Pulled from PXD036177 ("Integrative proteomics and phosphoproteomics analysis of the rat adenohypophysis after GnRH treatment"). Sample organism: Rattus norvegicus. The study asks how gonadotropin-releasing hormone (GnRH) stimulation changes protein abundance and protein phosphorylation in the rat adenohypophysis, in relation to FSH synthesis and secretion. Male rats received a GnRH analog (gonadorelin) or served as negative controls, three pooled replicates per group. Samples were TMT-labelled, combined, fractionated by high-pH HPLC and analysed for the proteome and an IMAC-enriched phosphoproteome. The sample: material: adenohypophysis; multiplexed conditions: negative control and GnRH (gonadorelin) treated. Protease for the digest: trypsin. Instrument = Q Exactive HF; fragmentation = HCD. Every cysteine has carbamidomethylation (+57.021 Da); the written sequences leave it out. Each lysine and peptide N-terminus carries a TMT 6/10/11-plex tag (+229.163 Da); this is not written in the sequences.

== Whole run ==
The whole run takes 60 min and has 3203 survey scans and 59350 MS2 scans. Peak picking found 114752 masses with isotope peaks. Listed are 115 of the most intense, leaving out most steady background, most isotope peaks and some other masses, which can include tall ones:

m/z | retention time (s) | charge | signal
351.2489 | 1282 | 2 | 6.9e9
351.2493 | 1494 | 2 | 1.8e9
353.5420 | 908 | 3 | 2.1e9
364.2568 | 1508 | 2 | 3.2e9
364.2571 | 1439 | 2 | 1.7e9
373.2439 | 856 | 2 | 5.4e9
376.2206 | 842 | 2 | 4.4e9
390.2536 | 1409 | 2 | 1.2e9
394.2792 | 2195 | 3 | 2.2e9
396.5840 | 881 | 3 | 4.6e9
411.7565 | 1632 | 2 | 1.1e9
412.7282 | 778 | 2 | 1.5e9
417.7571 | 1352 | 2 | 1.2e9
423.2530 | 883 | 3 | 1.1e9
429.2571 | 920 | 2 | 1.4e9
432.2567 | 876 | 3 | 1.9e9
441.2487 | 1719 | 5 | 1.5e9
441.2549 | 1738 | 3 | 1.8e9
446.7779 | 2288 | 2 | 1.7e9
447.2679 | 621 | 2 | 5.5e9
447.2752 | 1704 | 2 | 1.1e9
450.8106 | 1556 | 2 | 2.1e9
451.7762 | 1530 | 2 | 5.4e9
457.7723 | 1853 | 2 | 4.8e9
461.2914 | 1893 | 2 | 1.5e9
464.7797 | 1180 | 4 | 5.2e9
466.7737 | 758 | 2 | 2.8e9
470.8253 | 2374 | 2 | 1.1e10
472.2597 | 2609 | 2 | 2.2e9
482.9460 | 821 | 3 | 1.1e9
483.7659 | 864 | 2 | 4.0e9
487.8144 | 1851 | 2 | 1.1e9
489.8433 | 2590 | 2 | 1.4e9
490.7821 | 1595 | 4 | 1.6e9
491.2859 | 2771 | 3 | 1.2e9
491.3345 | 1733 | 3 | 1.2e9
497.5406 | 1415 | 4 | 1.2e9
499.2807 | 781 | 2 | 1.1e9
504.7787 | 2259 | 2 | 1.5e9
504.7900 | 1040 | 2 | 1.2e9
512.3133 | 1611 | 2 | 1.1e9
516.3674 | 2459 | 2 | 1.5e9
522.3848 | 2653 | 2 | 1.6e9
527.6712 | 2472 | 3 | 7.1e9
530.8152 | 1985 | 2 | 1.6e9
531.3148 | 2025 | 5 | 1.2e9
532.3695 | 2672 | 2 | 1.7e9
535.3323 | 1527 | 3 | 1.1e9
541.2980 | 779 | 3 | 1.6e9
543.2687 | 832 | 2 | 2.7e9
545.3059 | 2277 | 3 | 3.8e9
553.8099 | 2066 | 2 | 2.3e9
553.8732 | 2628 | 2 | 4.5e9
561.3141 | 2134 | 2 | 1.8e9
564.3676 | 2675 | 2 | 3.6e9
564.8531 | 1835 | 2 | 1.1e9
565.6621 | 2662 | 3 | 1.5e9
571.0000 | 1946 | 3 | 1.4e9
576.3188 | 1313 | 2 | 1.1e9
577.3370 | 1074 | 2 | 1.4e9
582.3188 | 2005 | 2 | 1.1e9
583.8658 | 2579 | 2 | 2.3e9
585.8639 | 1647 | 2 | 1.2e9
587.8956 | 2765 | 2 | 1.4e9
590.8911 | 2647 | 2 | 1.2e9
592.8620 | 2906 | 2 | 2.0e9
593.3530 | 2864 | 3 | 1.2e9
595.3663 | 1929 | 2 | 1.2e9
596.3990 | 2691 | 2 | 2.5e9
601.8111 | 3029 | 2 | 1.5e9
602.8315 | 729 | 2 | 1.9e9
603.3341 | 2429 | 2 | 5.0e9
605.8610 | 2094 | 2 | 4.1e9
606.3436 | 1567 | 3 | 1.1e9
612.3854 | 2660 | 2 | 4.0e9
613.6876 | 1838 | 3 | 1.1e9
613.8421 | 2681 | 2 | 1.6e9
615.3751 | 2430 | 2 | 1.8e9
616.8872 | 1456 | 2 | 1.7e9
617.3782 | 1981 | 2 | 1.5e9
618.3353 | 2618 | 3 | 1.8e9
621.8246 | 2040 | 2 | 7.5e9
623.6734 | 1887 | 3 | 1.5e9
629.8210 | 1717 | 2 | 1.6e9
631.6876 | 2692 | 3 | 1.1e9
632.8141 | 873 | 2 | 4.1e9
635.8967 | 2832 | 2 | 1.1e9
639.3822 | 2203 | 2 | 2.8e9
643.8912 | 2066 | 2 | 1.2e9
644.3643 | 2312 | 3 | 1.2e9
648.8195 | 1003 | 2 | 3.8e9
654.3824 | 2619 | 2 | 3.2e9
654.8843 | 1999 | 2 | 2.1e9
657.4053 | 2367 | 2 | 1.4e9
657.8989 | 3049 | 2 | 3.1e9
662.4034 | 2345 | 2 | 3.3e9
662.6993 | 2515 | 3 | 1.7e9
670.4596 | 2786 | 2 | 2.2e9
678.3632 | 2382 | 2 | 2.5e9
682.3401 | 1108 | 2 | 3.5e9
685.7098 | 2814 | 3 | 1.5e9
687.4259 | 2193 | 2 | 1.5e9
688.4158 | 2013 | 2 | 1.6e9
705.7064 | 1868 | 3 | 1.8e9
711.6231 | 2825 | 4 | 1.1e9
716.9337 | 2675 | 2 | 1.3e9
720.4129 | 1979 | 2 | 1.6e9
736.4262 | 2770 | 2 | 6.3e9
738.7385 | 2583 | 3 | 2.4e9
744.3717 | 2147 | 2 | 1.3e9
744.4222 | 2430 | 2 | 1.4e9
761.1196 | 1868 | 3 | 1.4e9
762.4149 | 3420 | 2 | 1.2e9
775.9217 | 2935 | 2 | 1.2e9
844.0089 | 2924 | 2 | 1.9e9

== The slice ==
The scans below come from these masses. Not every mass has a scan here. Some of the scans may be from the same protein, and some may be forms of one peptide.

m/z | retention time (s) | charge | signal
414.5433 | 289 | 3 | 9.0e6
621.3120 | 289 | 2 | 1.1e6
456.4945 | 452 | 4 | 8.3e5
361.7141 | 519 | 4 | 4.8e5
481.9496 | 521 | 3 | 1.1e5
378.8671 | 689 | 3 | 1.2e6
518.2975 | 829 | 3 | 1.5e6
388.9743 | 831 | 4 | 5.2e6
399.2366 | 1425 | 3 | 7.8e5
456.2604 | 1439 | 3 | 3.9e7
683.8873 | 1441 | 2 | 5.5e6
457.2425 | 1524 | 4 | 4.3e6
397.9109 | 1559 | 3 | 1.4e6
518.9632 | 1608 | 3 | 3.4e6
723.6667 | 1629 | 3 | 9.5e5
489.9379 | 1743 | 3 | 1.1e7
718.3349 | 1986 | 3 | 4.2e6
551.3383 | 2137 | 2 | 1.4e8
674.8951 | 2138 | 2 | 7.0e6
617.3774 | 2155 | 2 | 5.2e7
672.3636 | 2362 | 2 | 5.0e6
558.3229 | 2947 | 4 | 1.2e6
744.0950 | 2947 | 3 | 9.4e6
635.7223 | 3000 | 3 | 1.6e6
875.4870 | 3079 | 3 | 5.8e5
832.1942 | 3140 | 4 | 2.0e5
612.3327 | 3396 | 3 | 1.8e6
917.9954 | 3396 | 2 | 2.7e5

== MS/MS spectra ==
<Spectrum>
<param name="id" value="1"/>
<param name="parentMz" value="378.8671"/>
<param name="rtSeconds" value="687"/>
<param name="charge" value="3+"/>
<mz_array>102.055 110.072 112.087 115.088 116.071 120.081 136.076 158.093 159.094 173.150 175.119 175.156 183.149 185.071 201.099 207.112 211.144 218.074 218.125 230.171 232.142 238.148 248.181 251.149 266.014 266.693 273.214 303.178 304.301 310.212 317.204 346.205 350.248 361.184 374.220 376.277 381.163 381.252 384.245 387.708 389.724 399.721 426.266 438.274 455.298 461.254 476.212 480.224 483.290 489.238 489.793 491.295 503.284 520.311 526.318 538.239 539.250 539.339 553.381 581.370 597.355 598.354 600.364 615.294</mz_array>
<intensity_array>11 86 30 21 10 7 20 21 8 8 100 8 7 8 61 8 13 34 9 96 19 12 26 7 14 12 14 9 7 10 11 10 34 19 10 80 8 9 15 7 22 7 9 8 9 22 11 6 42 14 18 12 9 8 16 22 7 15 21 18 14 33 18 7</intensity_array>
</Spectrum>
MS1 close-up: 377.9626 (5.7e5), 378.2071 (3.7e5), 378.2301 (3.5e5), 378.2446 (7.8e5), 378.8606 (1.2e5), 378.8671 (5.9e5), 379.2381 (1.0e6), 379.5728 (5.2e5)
Peak identities:
175.119	y1
232.142	y2
361.184	y3
476.212	y4
317.204	b1
503.284	b2
387.708	b4^2+
158.093	y1-NH3
615.294	y5-NH3
102.055	imm E
112.087	imm R-NH3
159.094	imm W
230.171	intact tag
Possible identities:
1) SWRDEGR	99%
From: Pre-B-cell leukemia transcription factor-interacting protein 1 (Pbxip1, A2VD12)

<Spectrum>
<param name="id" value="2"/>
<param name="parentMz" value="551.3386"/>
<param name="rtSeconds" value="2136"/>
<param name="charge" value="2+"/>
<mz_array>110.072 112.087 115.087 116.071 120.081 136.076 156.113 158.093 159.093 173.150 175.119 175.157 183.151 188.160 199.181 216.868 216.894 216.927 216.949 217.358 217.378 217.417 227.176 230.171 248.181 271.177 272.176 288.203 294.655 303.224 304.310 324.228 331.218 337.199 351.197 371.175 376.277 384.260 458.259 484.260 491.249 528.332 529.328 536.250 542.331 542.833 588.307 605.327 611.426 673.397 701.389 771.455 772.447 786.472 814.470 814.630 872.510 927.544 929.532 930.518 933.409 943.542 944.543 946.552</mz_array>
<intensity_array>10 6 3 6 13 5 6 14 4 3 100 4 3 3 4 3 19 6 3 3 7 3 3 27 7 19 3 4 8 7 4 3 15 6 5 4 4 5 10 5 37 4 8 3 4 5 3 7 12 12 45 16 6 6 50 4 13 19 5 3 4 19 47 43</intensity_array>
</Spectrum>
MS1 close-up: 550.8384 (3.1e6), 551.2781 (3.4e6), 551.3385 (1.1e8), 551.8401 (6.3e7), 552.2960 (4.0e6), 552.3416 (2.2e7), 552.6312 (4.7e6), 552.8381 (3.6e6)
Peak identities:
175.119	y1
288.203	y2
611.426	y5
771.455	y6
331.218	b1
491.249	b2
588.307	b3
701.389	b4
814.470	b5
927.544	b6
158.093	y1-NH3
271.177	y2-NH3
384.260	y3-NH3
303.224	a1
786.472	a5
542.331	precursor-H2O^2+
199.181	internal-LL-CO
227.176	internal-LL
324.228	internal-PLL
371.175	internal-CPL
484.260	internal-CPLL
112.087	imm R-NH3
230.171	intact tag
542.833	precursor-H2O^2+ isotope
Possible identities:
1) TCPLLLR	99%
From: Histone deacetylase complex subunit SAP18 (Sap18, G3V7F6)

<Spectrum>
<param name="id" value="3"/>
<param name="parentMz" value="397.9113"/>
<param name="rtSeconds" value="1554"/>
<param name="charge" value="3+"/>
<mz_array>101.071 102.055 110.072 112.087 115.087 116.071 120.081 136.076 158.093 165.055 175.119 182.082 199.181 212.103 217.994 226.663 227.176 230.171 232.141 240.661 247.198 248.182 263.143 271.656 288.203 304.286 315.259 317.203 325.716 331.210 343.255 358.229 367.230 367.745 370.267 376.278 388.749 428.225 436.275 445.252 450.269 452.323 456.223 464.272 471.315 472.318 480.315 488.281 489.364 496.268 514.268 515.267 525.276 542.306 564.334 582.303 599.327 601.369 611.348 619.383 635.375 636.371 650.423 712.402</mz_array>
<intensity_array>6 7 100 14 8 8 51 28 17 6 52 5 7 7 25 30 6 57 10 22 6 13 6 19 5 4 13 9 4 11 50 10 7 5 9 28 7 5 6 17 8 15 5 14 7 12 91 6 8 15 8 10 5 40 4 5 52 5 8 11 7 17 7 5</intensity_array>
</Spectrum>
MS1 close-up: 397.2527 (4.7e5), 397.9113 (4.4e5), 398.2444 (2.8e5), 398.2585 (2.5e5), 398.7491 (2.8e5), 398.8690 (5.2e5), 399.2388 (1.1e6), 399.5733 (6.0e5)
Peak identities:
175.119	y1
232.141	y2
331.210	y3
445.252	y4
542.306	y5
271.656	y5^2+
599.327	y6
343.255	b1
480.315	b2
240.661	b2^2+
650.423	b4
325.716	b4^2+
158.093	y1-NH3
428.225	y4-NH3
525.276	y5-NH3
263.143	y5-NH3^2+
582.303	y6-NH3
315.259	a1
452.323	a2
212.103	internal-PN
110.072	imm H
112.087	imm R-NH3
230.171	intact tag
Possible identities:
1) LHLGPNVGR	99%
From: Signal peptide peptidase like 3 (Sppl3, A0ABK0LIZ0)

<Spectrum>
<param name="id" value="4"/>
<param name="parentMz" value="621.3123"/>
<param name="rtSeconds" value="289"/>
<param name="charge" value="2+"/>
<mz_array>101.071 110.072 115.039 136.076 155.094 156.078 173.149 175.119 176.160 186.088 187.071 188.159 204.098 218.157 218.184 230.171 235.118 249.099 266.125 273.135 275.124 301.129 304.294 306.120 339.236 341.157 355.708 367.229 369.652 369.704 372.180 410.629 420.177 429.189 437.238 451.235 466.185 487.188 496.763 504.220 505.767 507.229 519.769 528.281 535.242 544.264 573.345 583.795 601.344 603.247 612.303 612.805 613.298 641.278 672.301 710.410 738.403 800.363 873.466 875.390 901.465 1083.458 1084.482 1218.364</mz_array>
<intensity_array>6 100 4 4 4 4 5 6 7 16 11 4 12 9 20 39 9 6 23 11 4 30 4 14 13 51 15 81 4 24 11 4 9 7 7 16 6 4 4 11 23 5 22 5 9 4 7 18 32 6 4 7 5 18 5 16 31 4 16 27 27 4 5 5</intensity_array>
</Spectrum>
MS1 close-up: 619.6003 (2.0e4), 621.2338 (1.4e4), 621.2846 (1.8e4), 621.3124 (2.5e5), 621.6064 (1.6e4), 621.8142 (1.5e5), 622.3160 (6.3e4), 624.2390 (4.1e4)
Peak identities:
204.098	y2
341.157	y3
504.220	y4
641.278	y5
875.390	y7
367.229	b1
601.344	b3
738.403	b4
369.704	b4^2+
901.465	b5
451.235	b5^2+
519.769	b6^2+
583.795	b7^2+
186.088	y2-H2O
187.071	y2-NH3
339.236	a1
573.345	a3
710.410	a4
873.466	a5
612.303	precursor-H2O^2+
235.118	internal-PH
266.125	internal-HQ
273.135	internal-HY-CO
275.124	internal-HH
301.129	internal-HY
372.180	internal-PHH
429.189	internal-YHQ
535.242	internal-PHHY
672.301	internal-PHHYH
800.363	internal-PHHYHQ
101.071	imm Q
110.072	imm H
136.076	imm Y
230.171	intact tag
Possible identities:
1) HPHHYHQG	99%
From: Pre-B-cell leukemia transcription factor-interacting protein 1 (Pbxip1, A2VD12)

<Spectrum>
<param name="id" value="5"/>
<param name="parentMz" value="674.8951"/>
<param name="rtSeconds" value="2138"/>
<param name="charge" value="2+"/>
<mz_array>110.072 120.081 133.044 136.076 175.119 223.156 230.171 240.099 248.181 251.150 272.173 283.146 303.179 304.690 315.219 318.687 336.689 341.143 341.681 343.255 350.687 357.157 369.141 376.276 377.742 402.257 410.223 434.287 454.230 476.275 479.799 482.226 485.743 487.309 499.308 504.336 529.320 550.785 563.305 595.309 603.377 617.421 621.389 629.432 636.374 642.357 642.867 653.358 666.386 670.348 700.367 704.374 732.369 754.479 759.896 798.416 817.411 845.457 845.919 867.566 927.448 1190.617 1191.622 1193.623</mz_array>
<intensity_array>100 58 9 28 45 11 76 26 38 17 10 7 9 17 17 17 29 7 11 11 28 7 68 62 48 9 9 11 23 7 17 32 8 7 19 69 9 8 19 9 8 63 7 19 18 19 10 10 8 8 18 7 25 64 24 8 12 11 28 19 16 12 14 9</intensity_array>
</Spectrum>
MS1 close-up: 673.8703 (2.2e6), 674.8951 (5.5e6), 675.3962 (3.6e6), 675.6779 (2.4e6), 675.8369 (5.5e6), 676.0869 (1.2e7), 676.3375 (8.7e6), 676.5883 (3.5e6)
Peak identities:
376.276	y1
504.336	y2
617.421	y3
754.479	y4
377.742	y4^2+
595.309	b3
732.369	b4
845.457	b5
487.309	y2-NH3
704.374	a4
666.386	precursor-NH3^2+
110.072	imm H
136.076	imm Y
230.171	intact tag
Possible identities:
1) MAYHLQK	80%
From: Fibrous sheath-interacting protein 2 (Fsip2, A0ABK0LHF7), if the peptide is right

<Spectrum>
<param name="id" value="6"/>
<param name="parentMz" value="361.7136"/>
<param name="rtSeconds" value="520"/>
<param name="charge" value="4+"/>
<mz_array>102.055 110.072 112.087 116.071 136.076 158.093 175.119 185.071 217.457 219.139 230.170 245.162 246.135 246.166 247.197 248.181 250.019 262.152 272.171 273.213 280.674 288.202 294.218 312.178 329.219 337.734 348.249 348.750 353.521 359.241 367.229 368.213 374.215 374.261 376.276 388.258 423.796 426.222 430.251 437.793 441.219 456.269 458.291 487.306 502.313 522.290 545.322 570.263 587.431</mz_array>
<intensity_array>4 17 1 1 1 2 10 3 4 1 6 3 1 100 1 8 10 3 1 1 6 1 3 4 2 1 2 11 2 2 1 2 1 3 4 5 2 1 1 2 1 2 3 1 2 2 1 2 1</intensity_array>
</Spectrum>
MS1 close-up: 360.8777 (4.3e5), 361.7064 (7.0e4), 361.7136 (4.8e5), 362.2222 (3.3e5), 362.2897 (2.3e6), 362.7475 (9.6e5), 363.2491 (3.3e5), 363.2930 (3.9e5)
Peak identities:
175.119	y1
312.178	y2
441.219	y3
570.263	y4
587.431	b1
294.218	b1^2+
337.734	b2^2+
388.258	b3^2+
437.793	b4^2+
502.313	b5^2+
158.093	y1-NH3
329.219	b2-NH3^2+
102.055	imm E
110.072	imm H
112.087	imm R-NH3
230.170	intact tag
Possible identities:
1) KSTVEEHR	99%
From: GPRIN family member 3 (Gprin3, A0ABK0LZG4)

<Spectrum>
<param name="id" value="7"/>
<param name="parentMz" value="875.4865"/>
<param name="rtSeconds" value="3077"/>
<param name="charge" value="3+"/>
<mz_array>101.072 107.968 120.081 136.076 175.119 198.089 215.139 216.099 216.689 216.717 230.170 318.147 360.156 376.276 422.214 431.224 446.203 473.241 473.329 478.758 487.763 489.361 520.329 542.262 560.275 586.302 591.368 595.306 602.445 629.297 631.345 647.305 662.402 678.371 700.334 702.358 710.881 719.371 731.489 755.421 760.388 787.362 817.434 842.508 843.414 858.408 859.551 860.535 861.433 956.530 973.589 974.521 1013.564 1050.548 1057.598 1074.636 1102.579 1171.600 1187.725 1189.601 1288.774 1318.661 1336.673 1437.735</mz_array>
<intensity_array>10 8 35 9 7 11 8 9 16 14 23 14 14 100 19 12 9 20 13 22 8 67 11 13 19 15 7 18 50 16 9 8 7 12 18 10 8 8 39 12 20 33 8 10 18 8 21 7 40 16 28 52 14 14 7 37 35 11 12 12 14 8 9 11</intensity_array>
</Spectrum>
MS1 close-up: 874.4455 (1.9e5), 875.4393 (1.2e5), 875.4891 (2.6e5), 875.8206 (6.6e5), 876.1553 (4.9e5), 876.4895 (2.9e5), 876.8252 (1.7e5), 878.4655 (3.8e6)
Peak identities:
376.276	y1
489.361	y2
602.445	y3
731.489	y4
859.551	y5
973.589	y6
1074.636	y7
1187.725	y8
1288.774	y9
631.345	b3
760.388	b4
861.433	b5
974.521	b6
1102.579	b7
1189.601	b8
1336.673	b9
1437.735	b10
1171.600	b8-H2O
1318.661	b9-H2O
198.089	internal-QS-H2O
215.139	internal-TI
216.099	internal-QS
101.072	imm Q
120.081	imm F
230.170	intact tag
Possible identities:
1) CLQETIQSFTLTNQELLK	99%
From: Transmembrane protein 214 (Tmem214, A1L1L2)

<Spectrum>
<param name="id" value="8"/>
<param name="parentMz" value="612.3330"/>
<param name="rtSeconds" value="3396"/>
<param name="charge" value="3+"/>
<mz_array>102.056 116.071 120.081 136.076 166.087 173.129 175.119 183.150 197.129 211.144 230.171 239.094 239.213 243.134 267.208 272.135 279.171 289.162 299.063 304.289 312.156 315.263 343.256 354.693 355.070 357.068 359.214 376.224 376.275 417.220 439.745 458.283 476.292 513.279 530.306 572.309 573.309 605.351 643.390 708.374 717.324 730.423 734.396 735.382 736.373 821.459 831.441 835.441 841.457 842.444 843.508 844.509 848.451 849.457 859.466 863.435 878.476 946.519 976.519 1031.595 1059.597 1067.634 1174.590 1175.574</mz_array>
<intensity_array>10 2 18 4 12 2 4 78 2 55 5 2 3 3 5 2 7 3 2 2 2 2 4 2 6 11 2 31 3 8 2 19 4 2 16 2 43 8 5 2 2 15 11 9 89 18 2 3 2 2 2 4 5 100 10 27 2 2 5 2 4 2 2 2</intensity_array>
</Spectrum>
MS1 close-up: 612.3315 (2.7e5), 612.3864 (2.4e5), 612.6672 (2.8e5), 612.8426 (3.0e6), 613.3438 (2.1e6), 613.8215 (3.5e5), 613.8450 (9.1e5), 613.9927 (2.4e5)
Peak identities:
175.119	y1
289.162	y2
417.220	y3
530.306	y4
643.390	y5
730.423	y6
859.466	y7
359.214	b1
458.283	b2
605.351	b3
734.396	b4
863.435	b5
976.519	b6
272.135	y2-NH3
513.279	y4-NH3
841.457	y7-H2O
842.444	y7-NH3
1174.590	b8-H2O
835.441	a5
102.056	imm E
120.081	imm F
230.171	intact tag
Possible identities:
1) EVFEEIESILQNR	99%
From: Secernin 3 (Scrn3, A0A0G2K189)

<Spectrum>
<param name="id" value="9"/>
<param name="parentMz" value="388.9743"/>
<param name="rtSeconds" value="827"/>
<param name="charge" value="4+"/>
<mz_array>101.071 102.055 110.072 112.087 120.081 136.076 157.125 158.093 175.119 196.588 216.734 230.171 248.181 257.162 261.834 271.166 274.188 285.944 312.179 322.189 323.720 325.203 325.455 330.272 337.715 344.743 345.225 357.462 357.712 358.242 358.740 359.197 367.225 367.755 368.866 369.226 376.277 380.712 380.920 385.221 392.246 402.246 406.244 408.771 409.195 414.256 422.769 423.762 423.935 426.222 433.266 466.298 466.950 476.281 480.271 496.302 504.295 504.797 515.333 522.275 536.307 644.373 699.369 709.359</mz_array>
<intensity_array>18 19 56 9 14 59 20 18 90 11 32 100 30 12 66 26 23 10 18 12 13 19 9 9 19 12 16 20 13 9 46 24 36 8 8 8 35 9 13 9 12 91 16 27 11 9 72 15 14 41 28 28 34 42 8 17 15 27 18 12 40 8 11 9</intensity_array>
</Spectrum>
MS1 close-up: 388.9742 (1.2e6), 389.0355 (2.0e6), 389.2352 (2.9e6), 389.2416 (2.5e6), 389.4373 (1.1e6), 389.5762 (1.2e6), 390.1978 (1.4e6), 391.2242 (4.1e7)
Peak identities:
175.119	y1
312.179	y2
426.222	y3
709.359	y5
358.740	b2^2+
422.769	b3^2+
158.093	y1-NH3
409.195	y3-NH3
414.256	b3-NH3^2+
101.071	imm Q
102.055	imm E
110.072	imm H
112.087	imm R-NH3
230.171	intact tag
Possible identities:
1) EKQPWNHR	99%
From: Pre-B-cell leukemia transcription factor-interacting protein 1 (Pbxip1, A2VD12)

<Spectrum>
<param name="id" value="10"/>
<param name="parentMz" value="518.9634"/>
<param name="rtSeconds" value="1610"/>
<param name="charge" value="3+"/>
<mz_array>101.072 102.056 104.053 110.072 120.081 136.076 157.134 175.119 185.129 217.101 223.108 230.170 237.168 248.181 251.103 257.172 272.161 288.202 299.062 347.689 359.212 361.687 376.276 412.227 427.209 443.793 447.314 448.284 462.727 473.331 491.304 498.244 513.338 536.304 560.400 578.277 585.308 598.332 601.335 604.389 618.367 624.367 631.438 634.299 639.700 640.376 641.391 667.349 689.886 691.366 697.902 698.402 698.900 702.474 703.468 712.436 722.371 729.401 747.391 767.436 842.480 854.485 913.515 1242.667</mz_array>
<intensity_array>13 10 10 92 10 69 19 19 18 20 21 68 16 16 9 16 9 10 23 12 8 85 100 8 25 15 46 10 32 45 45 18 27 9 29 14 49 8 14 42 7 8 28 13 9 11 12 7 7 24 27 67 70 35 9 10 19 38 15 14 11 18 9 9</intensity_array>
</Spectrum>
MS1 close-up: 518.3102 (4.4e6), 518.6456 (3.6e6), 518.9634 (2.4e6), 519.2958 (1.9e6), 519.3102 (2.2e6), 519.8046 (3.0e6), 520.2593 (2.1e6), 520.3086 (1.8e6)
Peak identities:
376.276	y1
447.314	y2
560.400	y3
631.438	y4
702.474	y5
359.212	b1
585.308	b3
722.371	b4
361.687	b4^2+
427.209	b5^2+
462.727	b6^2+
498.244	b7^2+
102.056	imm E
104.053	imm M
110.072	imm H
230.170	intact tag
Possible identities:
1) EPEHMAALAK	99%
From: C-Jun-amino-terminal kinase-interacting protein 1 (Mapk8ip1, Q9R237)

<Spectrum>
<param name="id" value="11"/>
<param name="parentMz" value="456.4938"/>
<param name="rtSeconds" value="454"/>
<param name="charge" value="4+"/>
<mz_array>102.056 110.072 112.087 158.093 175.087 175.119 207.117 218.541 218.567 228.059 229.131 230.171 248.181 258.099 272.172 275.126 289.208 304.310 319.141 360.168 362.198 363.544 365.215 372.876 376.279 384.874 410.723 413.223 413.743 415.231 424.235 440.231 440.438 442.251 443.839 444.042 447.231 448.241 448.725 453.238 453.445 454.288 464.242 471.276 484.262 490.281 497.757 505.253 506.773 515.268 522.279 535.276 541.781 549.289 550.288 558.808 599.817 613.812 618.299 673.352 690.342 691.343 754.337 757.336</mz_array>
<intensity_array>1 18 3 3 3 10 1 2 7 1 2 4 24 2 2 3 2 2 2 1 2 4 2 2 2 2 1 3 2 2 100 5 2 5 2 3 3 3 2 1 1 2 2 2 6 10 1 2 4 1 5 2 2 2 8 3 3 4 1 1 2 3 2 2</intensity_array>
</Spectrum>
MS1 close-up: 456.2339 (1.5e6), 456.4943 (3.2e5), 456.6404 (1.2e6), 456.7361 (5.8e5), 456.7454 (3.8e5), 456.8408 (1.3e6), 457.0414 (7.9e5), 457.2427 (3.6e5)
Peak identities: -
Possible identities: none found

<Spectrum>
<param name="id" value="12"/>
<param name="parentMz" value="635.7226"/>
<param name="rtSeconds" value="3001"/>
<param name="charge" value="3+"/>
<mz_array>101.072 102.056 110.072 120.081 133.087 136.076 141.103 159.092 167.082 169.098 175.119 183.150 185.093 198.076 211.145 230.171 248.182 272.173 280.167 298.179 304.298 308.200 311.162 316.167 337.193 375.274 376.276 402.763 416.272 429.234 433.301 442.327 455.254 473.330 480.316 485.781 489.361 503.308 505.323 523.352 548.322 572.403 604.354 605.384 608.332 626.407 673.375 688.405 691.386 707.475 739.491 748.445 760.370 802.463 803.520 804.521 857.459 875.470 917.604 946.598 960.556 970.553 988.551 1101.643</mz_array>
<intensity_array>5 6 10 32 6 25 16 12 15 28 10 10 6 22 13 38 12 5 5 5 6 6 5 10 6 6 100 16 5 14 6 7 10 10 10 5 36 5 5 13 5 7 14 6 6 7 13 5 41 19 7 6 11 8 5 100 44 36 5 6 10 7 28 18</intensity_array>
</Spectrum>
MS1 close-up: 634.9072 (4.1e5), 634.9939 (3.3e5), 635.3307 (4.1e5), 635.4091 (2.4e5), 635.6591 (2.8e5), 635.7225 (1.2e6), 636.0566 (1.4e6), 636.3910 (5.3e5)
Peak identities:
376.276	y1
489.361	y2
707.475	y4
804.521	y5
402.763	y5^2+
917.604	y6
416.272	b2
503.308	b3
604.354	b4
691.386	b5
875.470	b7
988.551	b8
1101.643	b9
673.375	b5-H2O
857.459	b7-H2O
970.553	b8-H2O
960.556	a8
141.103	internal-PA-CO
167.082	internal-SP-H2O
169.098	internal-PA
183.150	internal-LP-CO
185.093	internal-SP
211.145	internal-LP
280.167	internal-PSI-H2O
298.179	internal-PSI
316.167	internal-PAF
120.081	imm F
230.171	intact tag
Possible identities:
1) SVSTSPSILPAFLK	99%
From: GPRIN family member 3 (Gprin3, A0ABK0LZG4)

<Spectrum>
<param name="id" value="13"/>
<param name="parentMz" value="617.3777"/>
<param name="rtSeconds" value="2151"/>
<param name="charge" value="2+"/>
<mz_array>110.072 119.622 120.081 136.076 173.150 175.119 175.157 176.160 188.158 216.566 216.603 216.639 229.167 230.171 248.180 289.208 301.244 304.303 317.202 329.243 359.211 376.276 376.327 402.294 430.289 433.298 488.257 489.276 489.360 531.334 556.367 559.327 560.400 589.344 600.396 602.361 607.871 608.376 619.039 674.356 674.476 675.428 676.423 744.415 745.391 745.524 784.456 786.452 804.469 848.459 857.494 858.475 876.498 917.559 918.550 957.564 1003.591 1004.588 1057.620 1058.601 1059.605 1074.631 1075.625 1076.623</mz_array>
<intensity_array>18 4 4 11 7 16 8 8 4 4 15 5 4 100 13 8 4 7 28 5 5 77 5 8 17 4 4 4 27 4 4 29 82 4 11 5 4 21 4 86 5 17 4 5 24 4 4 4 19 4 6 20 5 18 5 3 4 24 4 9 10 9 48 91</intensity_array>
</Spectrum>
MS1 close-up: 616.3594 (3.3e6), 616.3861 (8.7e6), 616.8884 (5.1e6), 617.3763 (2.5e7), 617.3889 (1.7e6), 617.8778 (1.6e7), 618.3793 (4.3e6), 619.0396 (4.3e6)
Peak identities:
376.276	y1
489.360	y2
560.400	y3
675.428	y4
804.469	y5
917.559	y6
317.202	b1
430.289	b2
559.327	b3
674.356	b4
745.391	b5
858.475	b6
786.452	y5-H2O
289.208	a1
402.294	a2
531.334	a3
608.376	precursor-H2O^2+
230.171	intact tag
Possible identities:
1) SLEDALK	99%
From: Transmembrane protein 214 (Tmem214, A1L1L2)

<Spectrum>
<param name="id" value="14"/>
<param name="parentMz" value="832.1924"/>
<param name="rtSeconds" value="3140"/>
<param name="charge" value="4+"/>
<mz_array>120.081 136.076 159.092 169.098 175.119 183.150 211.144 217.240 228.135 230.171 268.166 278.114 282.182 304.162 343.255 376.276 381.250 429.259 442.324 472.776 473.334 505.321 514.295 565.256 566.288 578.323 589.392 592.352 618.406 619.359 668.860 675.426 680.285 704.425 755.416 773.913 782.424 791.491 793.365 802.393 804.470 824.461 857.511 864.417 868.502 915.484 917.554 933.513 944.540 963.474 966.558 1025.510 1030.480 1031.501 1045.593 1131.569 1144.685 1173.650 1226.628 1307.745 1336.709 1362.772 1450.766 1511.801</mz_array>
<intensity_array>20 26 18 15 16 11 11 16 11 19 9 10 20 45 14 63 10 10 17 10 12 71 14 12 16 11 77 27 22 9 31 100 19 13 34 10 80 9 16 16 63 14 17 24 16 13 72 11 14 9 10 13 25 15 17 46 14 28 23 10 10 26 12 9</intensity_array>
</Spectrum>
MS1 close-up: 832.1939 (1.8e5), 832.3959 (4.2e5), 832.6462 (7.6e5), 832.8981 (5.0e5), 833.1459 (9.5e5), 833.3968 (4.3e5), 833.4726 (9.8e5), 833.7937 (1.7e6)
Peak identities:
376.276	y1
505.321	y2
592.352	y3
755.416	y4
868.502	y5
802.393	b5
915.484	b6
1226.628	b9
136.076	imm Y
159.092	imm W
230.171	intact tag
Possible identities:
1) AEWADIDPVPQNDGPSPVVQIIYSEK	90%
From: Protein farnesyltransferase/geranylgeranyltransferase type-1 subunit alpha (Fnta, Q04631)

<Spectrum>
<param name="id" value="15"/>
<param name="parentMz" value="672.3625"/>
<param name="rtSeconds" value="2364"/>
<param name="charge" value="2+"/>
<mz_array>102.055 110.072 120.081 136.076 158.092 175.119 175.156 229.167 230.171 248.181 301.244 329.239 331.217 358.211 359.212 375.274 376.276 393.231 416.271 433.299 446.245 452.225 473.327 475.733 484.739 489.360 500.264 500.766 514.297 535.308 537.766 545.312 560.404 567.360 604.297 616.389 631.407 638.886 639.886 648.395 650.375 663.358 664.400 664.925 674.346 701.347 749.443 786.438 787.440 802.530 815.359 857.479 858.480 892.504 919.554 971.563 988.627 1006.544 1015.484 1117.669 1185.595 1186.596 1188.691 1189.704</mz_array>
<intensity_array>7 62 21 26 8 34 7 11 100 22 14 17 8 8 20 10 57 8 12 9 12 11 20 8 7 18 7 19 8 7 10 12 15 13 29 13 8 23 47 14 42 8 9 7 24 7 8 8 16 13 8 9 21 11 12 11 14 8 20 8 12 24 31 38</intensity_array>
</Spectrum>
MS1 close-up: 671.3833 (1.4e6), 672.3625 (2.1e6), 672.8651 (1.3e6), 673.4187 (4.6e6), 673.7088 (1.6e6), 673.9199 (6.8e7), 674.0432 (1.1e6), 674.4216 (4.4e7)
Peak identities:
175.119	y1
452.225	y3
815.359	y6
1015.484	y8
329.239	b1
416.271	b2
616.389	b4
892.504	b6
1006.544	b7
158.092	y1-NH3
301.244	a1
663.358	precursor-H2O^2+
102.055	imm E
120.081	imm F
136.076	imm Y
230.171	intact tag
Possible identities:
1) VSISFENYR	99%
From: Serine/threonine-protein kinase RIO3 (Riok3, D3ZND9)

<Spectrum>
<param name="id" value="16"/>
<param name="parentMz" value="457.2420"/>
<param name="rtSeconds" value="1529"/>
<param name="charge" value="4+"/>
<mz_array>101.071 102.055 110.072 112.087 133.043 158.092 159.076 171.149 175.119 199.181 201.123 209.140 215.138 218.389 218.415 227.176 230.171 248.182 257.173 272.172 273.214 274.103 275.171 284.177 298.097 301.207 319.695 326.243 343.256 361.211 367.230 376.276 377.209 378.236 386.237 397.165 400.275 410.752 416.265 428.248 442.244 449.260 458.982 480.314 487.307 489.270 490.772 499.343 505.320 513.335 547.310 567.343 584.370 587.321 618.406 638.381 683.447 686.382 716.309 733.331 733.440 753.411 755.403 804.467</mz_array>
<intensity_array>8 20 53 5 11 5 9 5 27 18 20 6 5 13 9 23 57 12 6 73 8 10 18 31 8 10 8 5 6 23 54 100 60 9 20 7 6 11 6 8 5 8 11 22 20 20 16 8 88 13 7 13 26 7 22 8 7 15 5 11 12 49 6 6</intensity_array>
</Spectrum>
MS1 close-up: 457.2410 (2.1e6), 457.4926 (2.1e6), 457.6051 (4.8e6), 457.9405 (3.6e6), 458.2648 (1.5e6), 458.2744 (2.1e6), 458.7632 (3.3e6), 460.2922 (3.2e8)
Peak identities:
376.276	y1
513.335	y2
257.173	y2^2+
584.370	y3
683.447	y4
410.752	y5^2+
490.772	y6^2+
547.310	y7^2+
361.211	b1
489.270	b2
733.331	b4
567.343	y3-NH3
284.177	y3-NH3^2+
716.309	b4-NH3
397.165	internal-CHV
101.071	imm Q
102.055	imm E
110.072	imm H
133.043	imm C(cam)
230.171	intact tag
Possible identities:
1) MQEDLCHVAHK	99%
From: Oxysterol-binding protein (Osbpl3, D3ZHZ3)

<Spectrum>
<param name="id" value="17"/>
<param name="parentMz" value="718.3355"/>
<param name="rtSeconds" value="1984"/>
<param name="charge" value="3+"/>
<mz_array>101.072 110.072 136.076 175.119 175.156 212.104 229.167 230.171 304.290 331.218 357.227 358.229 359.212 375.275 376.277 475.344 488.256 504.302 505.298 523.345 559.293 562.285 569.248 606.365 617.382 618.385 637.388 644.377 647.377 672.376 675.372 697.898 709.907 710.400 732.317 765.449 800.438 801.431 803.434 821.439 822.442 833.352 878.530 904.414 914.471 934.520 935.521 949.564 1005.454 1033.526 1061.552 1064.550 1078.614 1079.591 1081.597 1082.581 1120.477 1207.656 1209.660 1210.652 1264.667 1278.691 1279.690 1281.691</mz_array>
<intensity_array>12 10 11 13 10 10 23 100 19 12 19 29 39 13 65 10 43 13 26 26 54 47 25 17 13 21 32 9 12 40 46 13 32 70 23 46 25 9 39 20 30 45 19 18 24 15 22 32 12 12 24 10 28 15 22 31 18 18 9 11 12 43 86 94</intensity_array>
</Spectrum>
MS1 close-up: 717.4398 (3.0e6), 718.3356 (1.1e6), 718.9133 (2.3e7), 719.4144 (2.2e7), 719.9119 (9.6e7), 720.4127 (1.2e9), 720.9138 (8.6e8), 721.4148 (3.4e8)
Peak identities:
175.119	y1
569.248	y4
732.317	y5
833.352	y6
904.414	y7
1005.454	y8
1120.477	y9
562.285	b3
675.372	b4
803.434	b5
1033.526	b7
647.377	a4
101.072	imm Q
136.076	imm Y
230.171	intact tag
Possible identities:
1) MNSLQTEDTATYYCAR	99%
From: Ig-like domain-containing protein (A0ABK0M649)
Another precursor seems to contribute: EEAIQNFK [z=2] - y1 376.277, b2 488.256, y2 523.345, b3 559.293, y3 637.388, b4 672.376, y4 765.449, b5 800.438, y5 878.530, y6 949.564, b7 1061.552, y7 1078.614

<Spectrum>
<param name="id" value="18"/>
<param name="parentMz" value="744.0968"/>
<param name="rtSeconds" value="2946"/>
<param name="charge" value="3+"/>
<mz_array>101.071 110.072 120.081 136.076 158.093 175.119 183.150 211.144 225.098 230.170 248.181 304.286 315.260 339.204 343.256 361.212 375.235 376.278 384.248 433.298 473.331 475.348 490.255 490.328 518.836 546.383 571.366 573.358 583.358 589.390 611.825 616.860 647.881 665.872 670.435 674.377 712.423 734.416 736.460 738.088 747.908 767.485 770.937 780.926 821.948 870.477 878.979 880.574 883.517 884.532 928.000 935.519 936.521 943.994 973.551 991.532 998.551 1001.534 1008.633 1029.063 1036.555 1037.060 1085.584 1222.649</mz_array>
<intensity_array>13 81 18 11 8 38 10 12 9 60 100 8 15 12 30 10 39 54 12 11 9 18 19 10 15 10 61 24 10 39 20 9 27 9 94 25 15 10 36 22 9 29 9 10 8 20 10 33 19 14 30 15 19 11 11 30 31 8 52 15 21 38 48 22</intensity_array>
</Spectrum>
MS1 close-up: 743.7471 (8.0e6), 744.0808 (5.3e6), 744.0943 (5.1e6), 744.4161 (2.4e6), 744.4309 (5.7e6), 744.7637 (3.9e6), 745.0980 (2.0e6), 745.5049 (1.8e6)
Peak identities:
376.278	y1
475.348	y2
589.390	y3
736.460	y4
883.517	y5
998.551	y6
1085.584	y7
1222.649	y8
611.825	y8^2+
780.926	y11^2+
343.256	b1
571.366	b3
670.435	b4
767.485	b5
880.574	b6
1008.633	b7
573.358	b8^2+
616.860	b9^2+
674.377	b10^2+
747.908	b11^2+
928.000	b14^2+
821.948	y12-NH3^2+
878.979	y13-H2O^2+
935.519	y14-H2O^2+
665.872	b10-NH3^2+
315.260	a1
738.088	precursor-H2O^3+
183.150	internal-PL-CO
211.144	internal-PL
225.098	internal-HS
339.204	internal-PLQ
101.071	imm Q
110.072	imm H
120.081	imm F
230.170	intact tag
Possible identities:
1) ILDVPLQHSDFFNVK	99%
From: Mitochondrial ribosomal protein S2 (Mrps2, A0ABK0L579)

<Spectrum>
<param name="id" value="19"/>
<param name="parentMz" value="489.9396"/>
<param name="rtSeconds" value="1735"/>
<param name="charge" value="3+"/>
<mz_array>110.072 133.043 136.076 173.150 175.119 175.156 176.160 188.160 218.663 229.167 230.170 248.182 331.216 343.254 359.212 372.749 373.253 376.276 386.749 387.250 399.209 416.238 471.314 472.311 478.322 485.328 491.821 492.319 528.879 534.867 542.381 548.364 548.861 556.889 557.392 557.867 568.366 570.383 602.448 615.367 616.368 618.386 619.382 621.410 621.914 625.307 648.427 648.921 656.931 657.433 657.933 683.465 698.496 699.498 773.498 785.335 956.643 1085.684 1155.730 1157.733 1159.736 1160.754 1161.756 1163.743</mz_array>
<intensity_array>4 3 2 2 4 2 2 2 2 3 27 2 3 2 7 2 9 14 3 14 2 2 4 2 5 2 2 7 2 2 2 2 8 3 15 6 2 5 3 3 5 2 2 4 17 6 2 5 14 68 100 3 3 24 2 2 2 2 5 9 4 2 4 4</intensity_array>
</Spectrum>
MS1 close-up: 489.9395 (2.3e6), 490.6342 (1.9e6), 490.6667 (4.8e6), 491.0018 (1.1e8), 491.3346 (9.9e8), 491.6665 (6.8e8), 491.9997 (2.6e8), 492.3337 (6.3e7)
Peak identities:
175.119	y1
399.209	y3
625.307	y5
785.335	y6
343.254	b1
471.314	b2
570.383	b3
683.465	b4
542.381	a3
110.072	imm H
133.043	imm C(cam)
230.170	intact tag
Possible identities:
1) LQVLCPEHSR	90%
From: CXXC-type zinc finger protein 1 (Cxxc1, F7EKZ5)

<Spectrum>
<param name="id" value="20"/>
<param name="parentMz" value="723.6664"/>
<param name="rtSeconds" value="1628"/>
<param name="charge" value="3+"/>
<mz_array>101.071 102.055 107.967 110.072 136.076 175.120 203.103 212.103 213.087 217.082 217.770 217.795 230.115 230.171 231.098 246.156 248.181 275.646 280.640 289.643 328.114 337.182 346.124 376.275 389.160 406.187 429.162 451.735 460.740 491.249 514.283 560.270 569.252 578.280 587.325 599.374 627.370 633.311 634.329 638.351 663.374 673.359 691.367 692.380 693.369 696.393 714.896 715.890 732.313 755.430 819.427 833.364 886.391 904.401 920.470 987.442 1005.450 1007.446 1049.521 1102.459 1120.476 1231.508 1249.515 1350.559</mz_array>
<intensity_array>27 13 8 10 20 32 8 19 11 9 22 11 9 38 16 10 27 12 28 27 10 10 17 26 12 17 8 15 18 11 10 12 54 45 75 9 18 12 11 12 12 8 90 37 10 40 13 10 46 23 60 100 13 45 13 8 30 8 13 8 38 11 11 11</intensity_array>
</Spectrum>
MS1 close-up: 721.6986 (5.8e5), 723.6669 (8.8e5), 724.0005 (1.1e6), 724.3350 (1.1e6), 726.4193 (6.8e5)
Compared with scan 17, this peptide measures about 15.99 Da heavier. The peaks in common include that scan's y1, y4, y5, y6, y7, y8 and y9. Moved by the same mass: that scan's b3 to 578.280, b4 to 691.367, b5 to 819.427, b7 to 1049.521.
Peak identities:
175.120	y1
246.156	y2
406.187	y3
569.252	y4
732.313	y5
833.364	y6
904.401	y7
1005.450	y8
1120.476	y9
1249.515	y10
1350.559	y11
491.249	b2
578.280	b3
691.367	b4
819.427	b5
920.470	b6
1049.521	b7
389.160	y3-NH3
886.391	y7-H2O
987.442	y8-H2O
1102.459	y9-H2O
1231.508	y10-H2O
514.283	b3-CH4SO
560.270	b3-H2O
627.370	b4-CH4SO
673.359	b4-H2O
755.430	b5-CH4SO
663.374	a4
203.103	internal-TE-CO
212.103	internal-QT-H2O
213.087	internal-TE-H2O
217.082	internal-DT
230.115	internal-QT
231.098	internal-TE
328.114	internal-TED-H2O
346.124	internal-TED
101.071	imm Q
102.055	imm E
136.076	imm Y
230.171	intact tag
Possible identities:
1) M[Oxidation]NSLQTEDTATYYCAR	99%
From: Ig-like domain-containing protein (A0ABK0M649)

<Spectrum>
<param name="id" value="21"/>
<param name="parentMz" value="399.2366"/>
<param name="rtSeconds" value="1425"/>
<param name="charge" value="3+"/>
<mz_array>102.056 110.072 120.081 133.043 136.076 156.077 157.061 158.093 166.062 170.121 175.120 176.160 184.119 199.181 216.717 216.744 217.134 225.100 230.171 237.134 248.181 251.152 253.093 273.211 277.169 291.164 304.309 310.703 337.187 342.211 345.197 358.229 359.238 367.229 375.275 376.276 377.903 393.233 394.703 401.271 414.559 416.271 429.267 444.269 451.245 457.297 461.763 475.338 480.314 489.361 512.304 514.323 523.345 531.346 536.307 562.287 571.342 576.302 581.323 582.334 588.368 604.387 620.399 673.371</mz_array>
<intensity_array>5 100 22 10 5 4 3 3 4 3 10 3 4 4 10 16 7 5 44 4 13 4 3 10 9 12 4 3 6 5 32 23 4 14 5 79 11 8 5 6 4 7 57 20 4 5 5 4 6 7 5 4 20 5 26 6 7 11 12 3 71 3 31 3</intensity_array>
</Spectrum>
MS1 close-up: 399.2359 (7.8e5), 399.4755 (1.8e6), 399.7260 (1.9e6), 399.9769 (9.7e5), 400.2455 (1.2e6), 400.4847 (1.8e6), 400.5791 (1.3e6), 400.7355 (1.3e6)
Peak identities:
376.276	y1
489.361	y2
620.399	y3
310.703	y3^2+
251.152	y4^3+
358.229	b2
576.302	b4
273.211	a1
393.233	precursor-H2O^3+
230.171	intact tag
Possible identities:
1) AGSMMLK	90%
From: RCG24063 (rCG_24063, A6JST9)

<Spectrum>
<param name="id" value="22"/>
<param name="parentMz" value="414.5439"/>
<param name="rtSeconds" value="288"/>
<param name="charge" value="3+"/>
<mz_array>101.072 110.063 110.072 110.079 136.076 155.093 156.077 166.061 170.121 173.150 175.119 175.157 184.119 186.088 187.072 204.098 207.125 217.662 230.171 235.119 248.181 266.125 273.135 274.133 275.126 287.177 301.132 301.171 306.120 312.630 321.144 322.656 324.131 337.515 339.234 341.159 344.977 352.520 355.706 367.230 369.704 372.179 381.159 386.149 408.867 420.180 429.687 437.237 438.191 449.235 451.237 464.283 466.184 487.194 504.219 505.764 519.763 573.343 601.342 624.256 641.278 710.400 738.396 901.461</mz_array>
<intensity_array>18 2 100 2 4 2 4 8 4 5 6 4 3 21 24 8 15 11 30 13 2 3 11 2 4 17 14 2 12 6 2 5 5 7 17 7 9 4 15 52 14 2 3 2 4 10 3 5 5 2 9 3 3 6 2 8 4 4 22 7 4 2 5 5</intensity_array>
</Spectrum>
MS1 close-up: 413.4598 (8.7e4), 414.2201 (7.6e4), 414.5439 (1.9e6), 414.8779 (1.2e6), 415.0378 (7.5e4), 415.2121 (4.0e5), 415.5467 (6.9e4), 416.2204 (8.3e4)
Same neutral mass as scan 4, at another charge and at about the same time. Shared peaks include that scan's b4^2+, b5, b5^2+, b6^2+, y2, y3, y4 and y5.
Peak identities:
204.098	y2
341.159	y3
504.219	y4
641.278	y5
321.144	y5^2+
438.191	y7^2+
367.230	b1
184.119	b1^2+
464.283	b2
601.342	b3
301.171	b3^2+
738.396	b4
369.704	b4^2+
901.461	b5
451.237	b5^2+
519.763	b6^2+
186.088	y2-H2O
187.072	y2-NH3
324.131	y3-NH3
487.194	y4-NH3
624.256	y5-NH3
312.630	y5-NH3^2+
381.159	y6-NH3^2+
429.687	y7-NH3^2+
339.234	a1
573.343	a3
710.400	a4
408.867	precursor-NH3^3+
207.125	internal-PH-CO
235.119	internal-PH
266.125	internal-HQ
273.135	internal-HY-CO
275.126	internal-HH
301.132	internal-HY
372.179	internal-PHH
101.072	imm Q
110.072	imm H
136.076	imm Y
230.171	intact tag
Possible identities:
1) HPHHYHQG	99%
From: Pre-B-cell leukemia transcription factor-interacting protein 1 (Pbxip1, A2VD12)

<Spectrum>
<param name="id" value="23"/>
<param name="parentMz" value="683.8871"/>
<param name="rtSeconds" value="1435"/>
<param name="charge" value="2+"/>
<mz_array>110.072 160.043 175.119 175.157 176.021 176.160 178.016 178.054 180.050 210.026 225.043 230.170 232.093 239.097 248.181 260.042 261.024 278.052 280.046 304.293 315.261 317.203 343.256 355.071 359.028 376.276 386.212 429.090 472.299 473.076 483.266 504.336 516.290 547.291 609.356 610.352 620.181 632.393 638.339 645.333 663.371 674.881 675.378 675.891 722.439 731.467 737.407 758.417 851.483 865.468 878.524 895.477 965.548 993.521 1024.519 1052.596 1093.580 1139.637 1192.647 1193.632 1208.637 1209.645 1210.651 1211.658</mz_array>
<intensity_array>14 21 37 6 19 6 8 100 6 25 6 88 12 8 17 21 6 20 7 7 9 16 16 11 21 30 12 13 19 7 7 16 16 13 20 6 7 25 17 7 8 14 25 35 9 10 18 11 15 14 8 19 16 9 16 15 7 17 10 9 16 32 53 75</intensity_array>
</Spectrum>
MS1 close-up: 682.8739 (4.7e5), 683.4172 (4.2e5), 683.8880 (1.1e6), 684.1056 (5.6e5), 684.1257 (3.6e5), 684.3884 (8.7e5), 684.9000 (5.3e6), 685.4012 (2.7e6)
Peak identities:
175.119	y1
516.290	y4
645.333	y5
758.417	y6
895.477	y7
1024.519	y8
343.256	b1
472.299	b2
609.356	b3
722.439	b4
851.483	b5
483.266	b6^2+
1093.580	b7
547.291	b7^2+
1192.647	b8
315.261	a1
674.881	precursor-H2O^2+
675.378	precursor-NH3^2+
110.072	imm H
230.170	intact tag
Possible identities:
1) LEHLENQVR	99%
From: Bri3 binding protein (Bri3bp, Q5U3Z5)

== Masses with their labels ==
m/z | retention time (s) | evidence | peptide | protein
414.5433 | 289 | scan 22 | HPHHYHQG | Pbxip1
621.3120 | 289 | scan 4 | HPHHYHQG | Pbxip1
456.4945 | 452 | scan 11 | unassigned | -
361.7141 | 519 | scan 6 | KSTVEEHR | Gprin3
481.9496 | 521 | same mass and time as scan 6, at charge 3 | KSTVEEHR | Gprin3
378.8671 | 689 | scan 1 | SWRDEGR | Pbxip1
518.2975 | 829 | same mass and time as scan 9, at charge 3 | EKQPWNHR | Pbxip1
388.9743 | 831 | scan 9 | EKQPWNHR | Pbxip1
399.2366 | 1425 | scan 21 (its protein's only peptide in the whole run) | AGSMMLK | RCG24063 (A6JST9) (rests on one peptide)
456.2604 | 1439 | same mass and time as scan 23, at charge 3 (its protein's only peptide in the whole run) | LEHLENQVR | Bri3bp (rests on one peptide)
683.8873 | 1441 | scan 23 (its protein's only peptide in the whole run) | LEHLENQVR | Bri3bp (rests on one peptide)
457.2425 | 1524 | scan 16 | MQEDLCHVAHK | Osbpl3
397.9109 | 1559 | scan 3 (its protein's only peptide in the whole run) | LHLGPNVGR | Sppl3 (rests on one peptide)
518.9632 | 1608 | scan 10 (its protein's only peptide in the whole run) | EPEHMAALAK | Mapk8ip1 (rests on one peptide)
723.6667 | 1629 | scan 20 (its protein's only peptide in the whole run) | M[Oxidation]NSLQTEDTATYYCAR | Ig-like domain-containing protein (A0ABK0M649) (rests on one peptide)
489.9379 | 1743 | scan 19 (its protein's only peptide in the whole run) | LQVLCPEHSR | Cxxc1 (rests on one peptide)
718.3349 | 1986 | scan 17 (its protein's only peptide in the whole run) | MNSLQTEDTATYYCAR | Ig-like domain-containing protein (A0ABK0M649) (rests on one peptide)
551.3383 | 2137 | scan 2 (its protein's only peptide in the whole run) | TCPLLLR | Sap18 (rests on one peptide)
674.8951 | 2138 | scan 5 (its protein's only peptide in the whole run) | MAYHLQK (uncertain) | Fsip2, if the peptide is right (rests on one peptide)
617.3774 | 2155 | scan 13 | SLEDALK | Tmem214
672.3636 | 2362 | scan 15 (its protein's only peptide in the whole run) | VSISFENYR | Riok3 (rests on one peptide)
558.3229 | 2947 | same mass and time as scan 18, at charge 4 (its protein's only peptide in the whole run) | ILDVPLQHSDFFNVK | Mrps2 (rests on one peptide)
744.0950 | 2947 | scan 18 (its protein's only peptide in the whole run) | ILDVPLQHSDFFNVK | Mrps2 (rests on one peptide)
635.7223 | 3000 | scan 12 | SVSTSPSILPAFLK | Gprin3
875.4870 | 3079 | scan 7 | CLQETIQSFTLTNQELLK | Tmem214
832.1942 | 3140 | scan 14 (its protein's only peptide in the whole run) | AEWADIDPVPQNDGPSPVVQIIYSEK | Fnta (rests on one peptide)
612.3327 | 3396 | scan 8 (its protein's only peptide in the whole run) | EVFEEIESILQNR | Scrn3 (rests on one peptide)
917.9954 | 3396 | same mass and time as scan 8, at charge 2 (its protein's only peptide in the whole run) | EVFEEIESILQNR | Scrn3 (rests on one peptide)

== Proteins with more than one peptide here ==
- Scans 1, 4, 9 and 22: 3 peptides of Pre-B-cell leukemia transcription factor-interacting protein 1 (Pbxip1, A2VD12). These scans cover residues 501-507, 697-704 and 715-722 of its 722 residues.
- Scans 6 and 12: 2 peptides of GPRIN family member 3 (Gprin3, A0ABK0LZG4). These scans cover residues 377-390 and 628-635 of its 812 residues.
- Scans 7 and 13: 2 peptides of Transmembrane protein 214 (Tmem214, A1L1L2). These scans cover residues 108-114 and 433-450 of its 685 residues.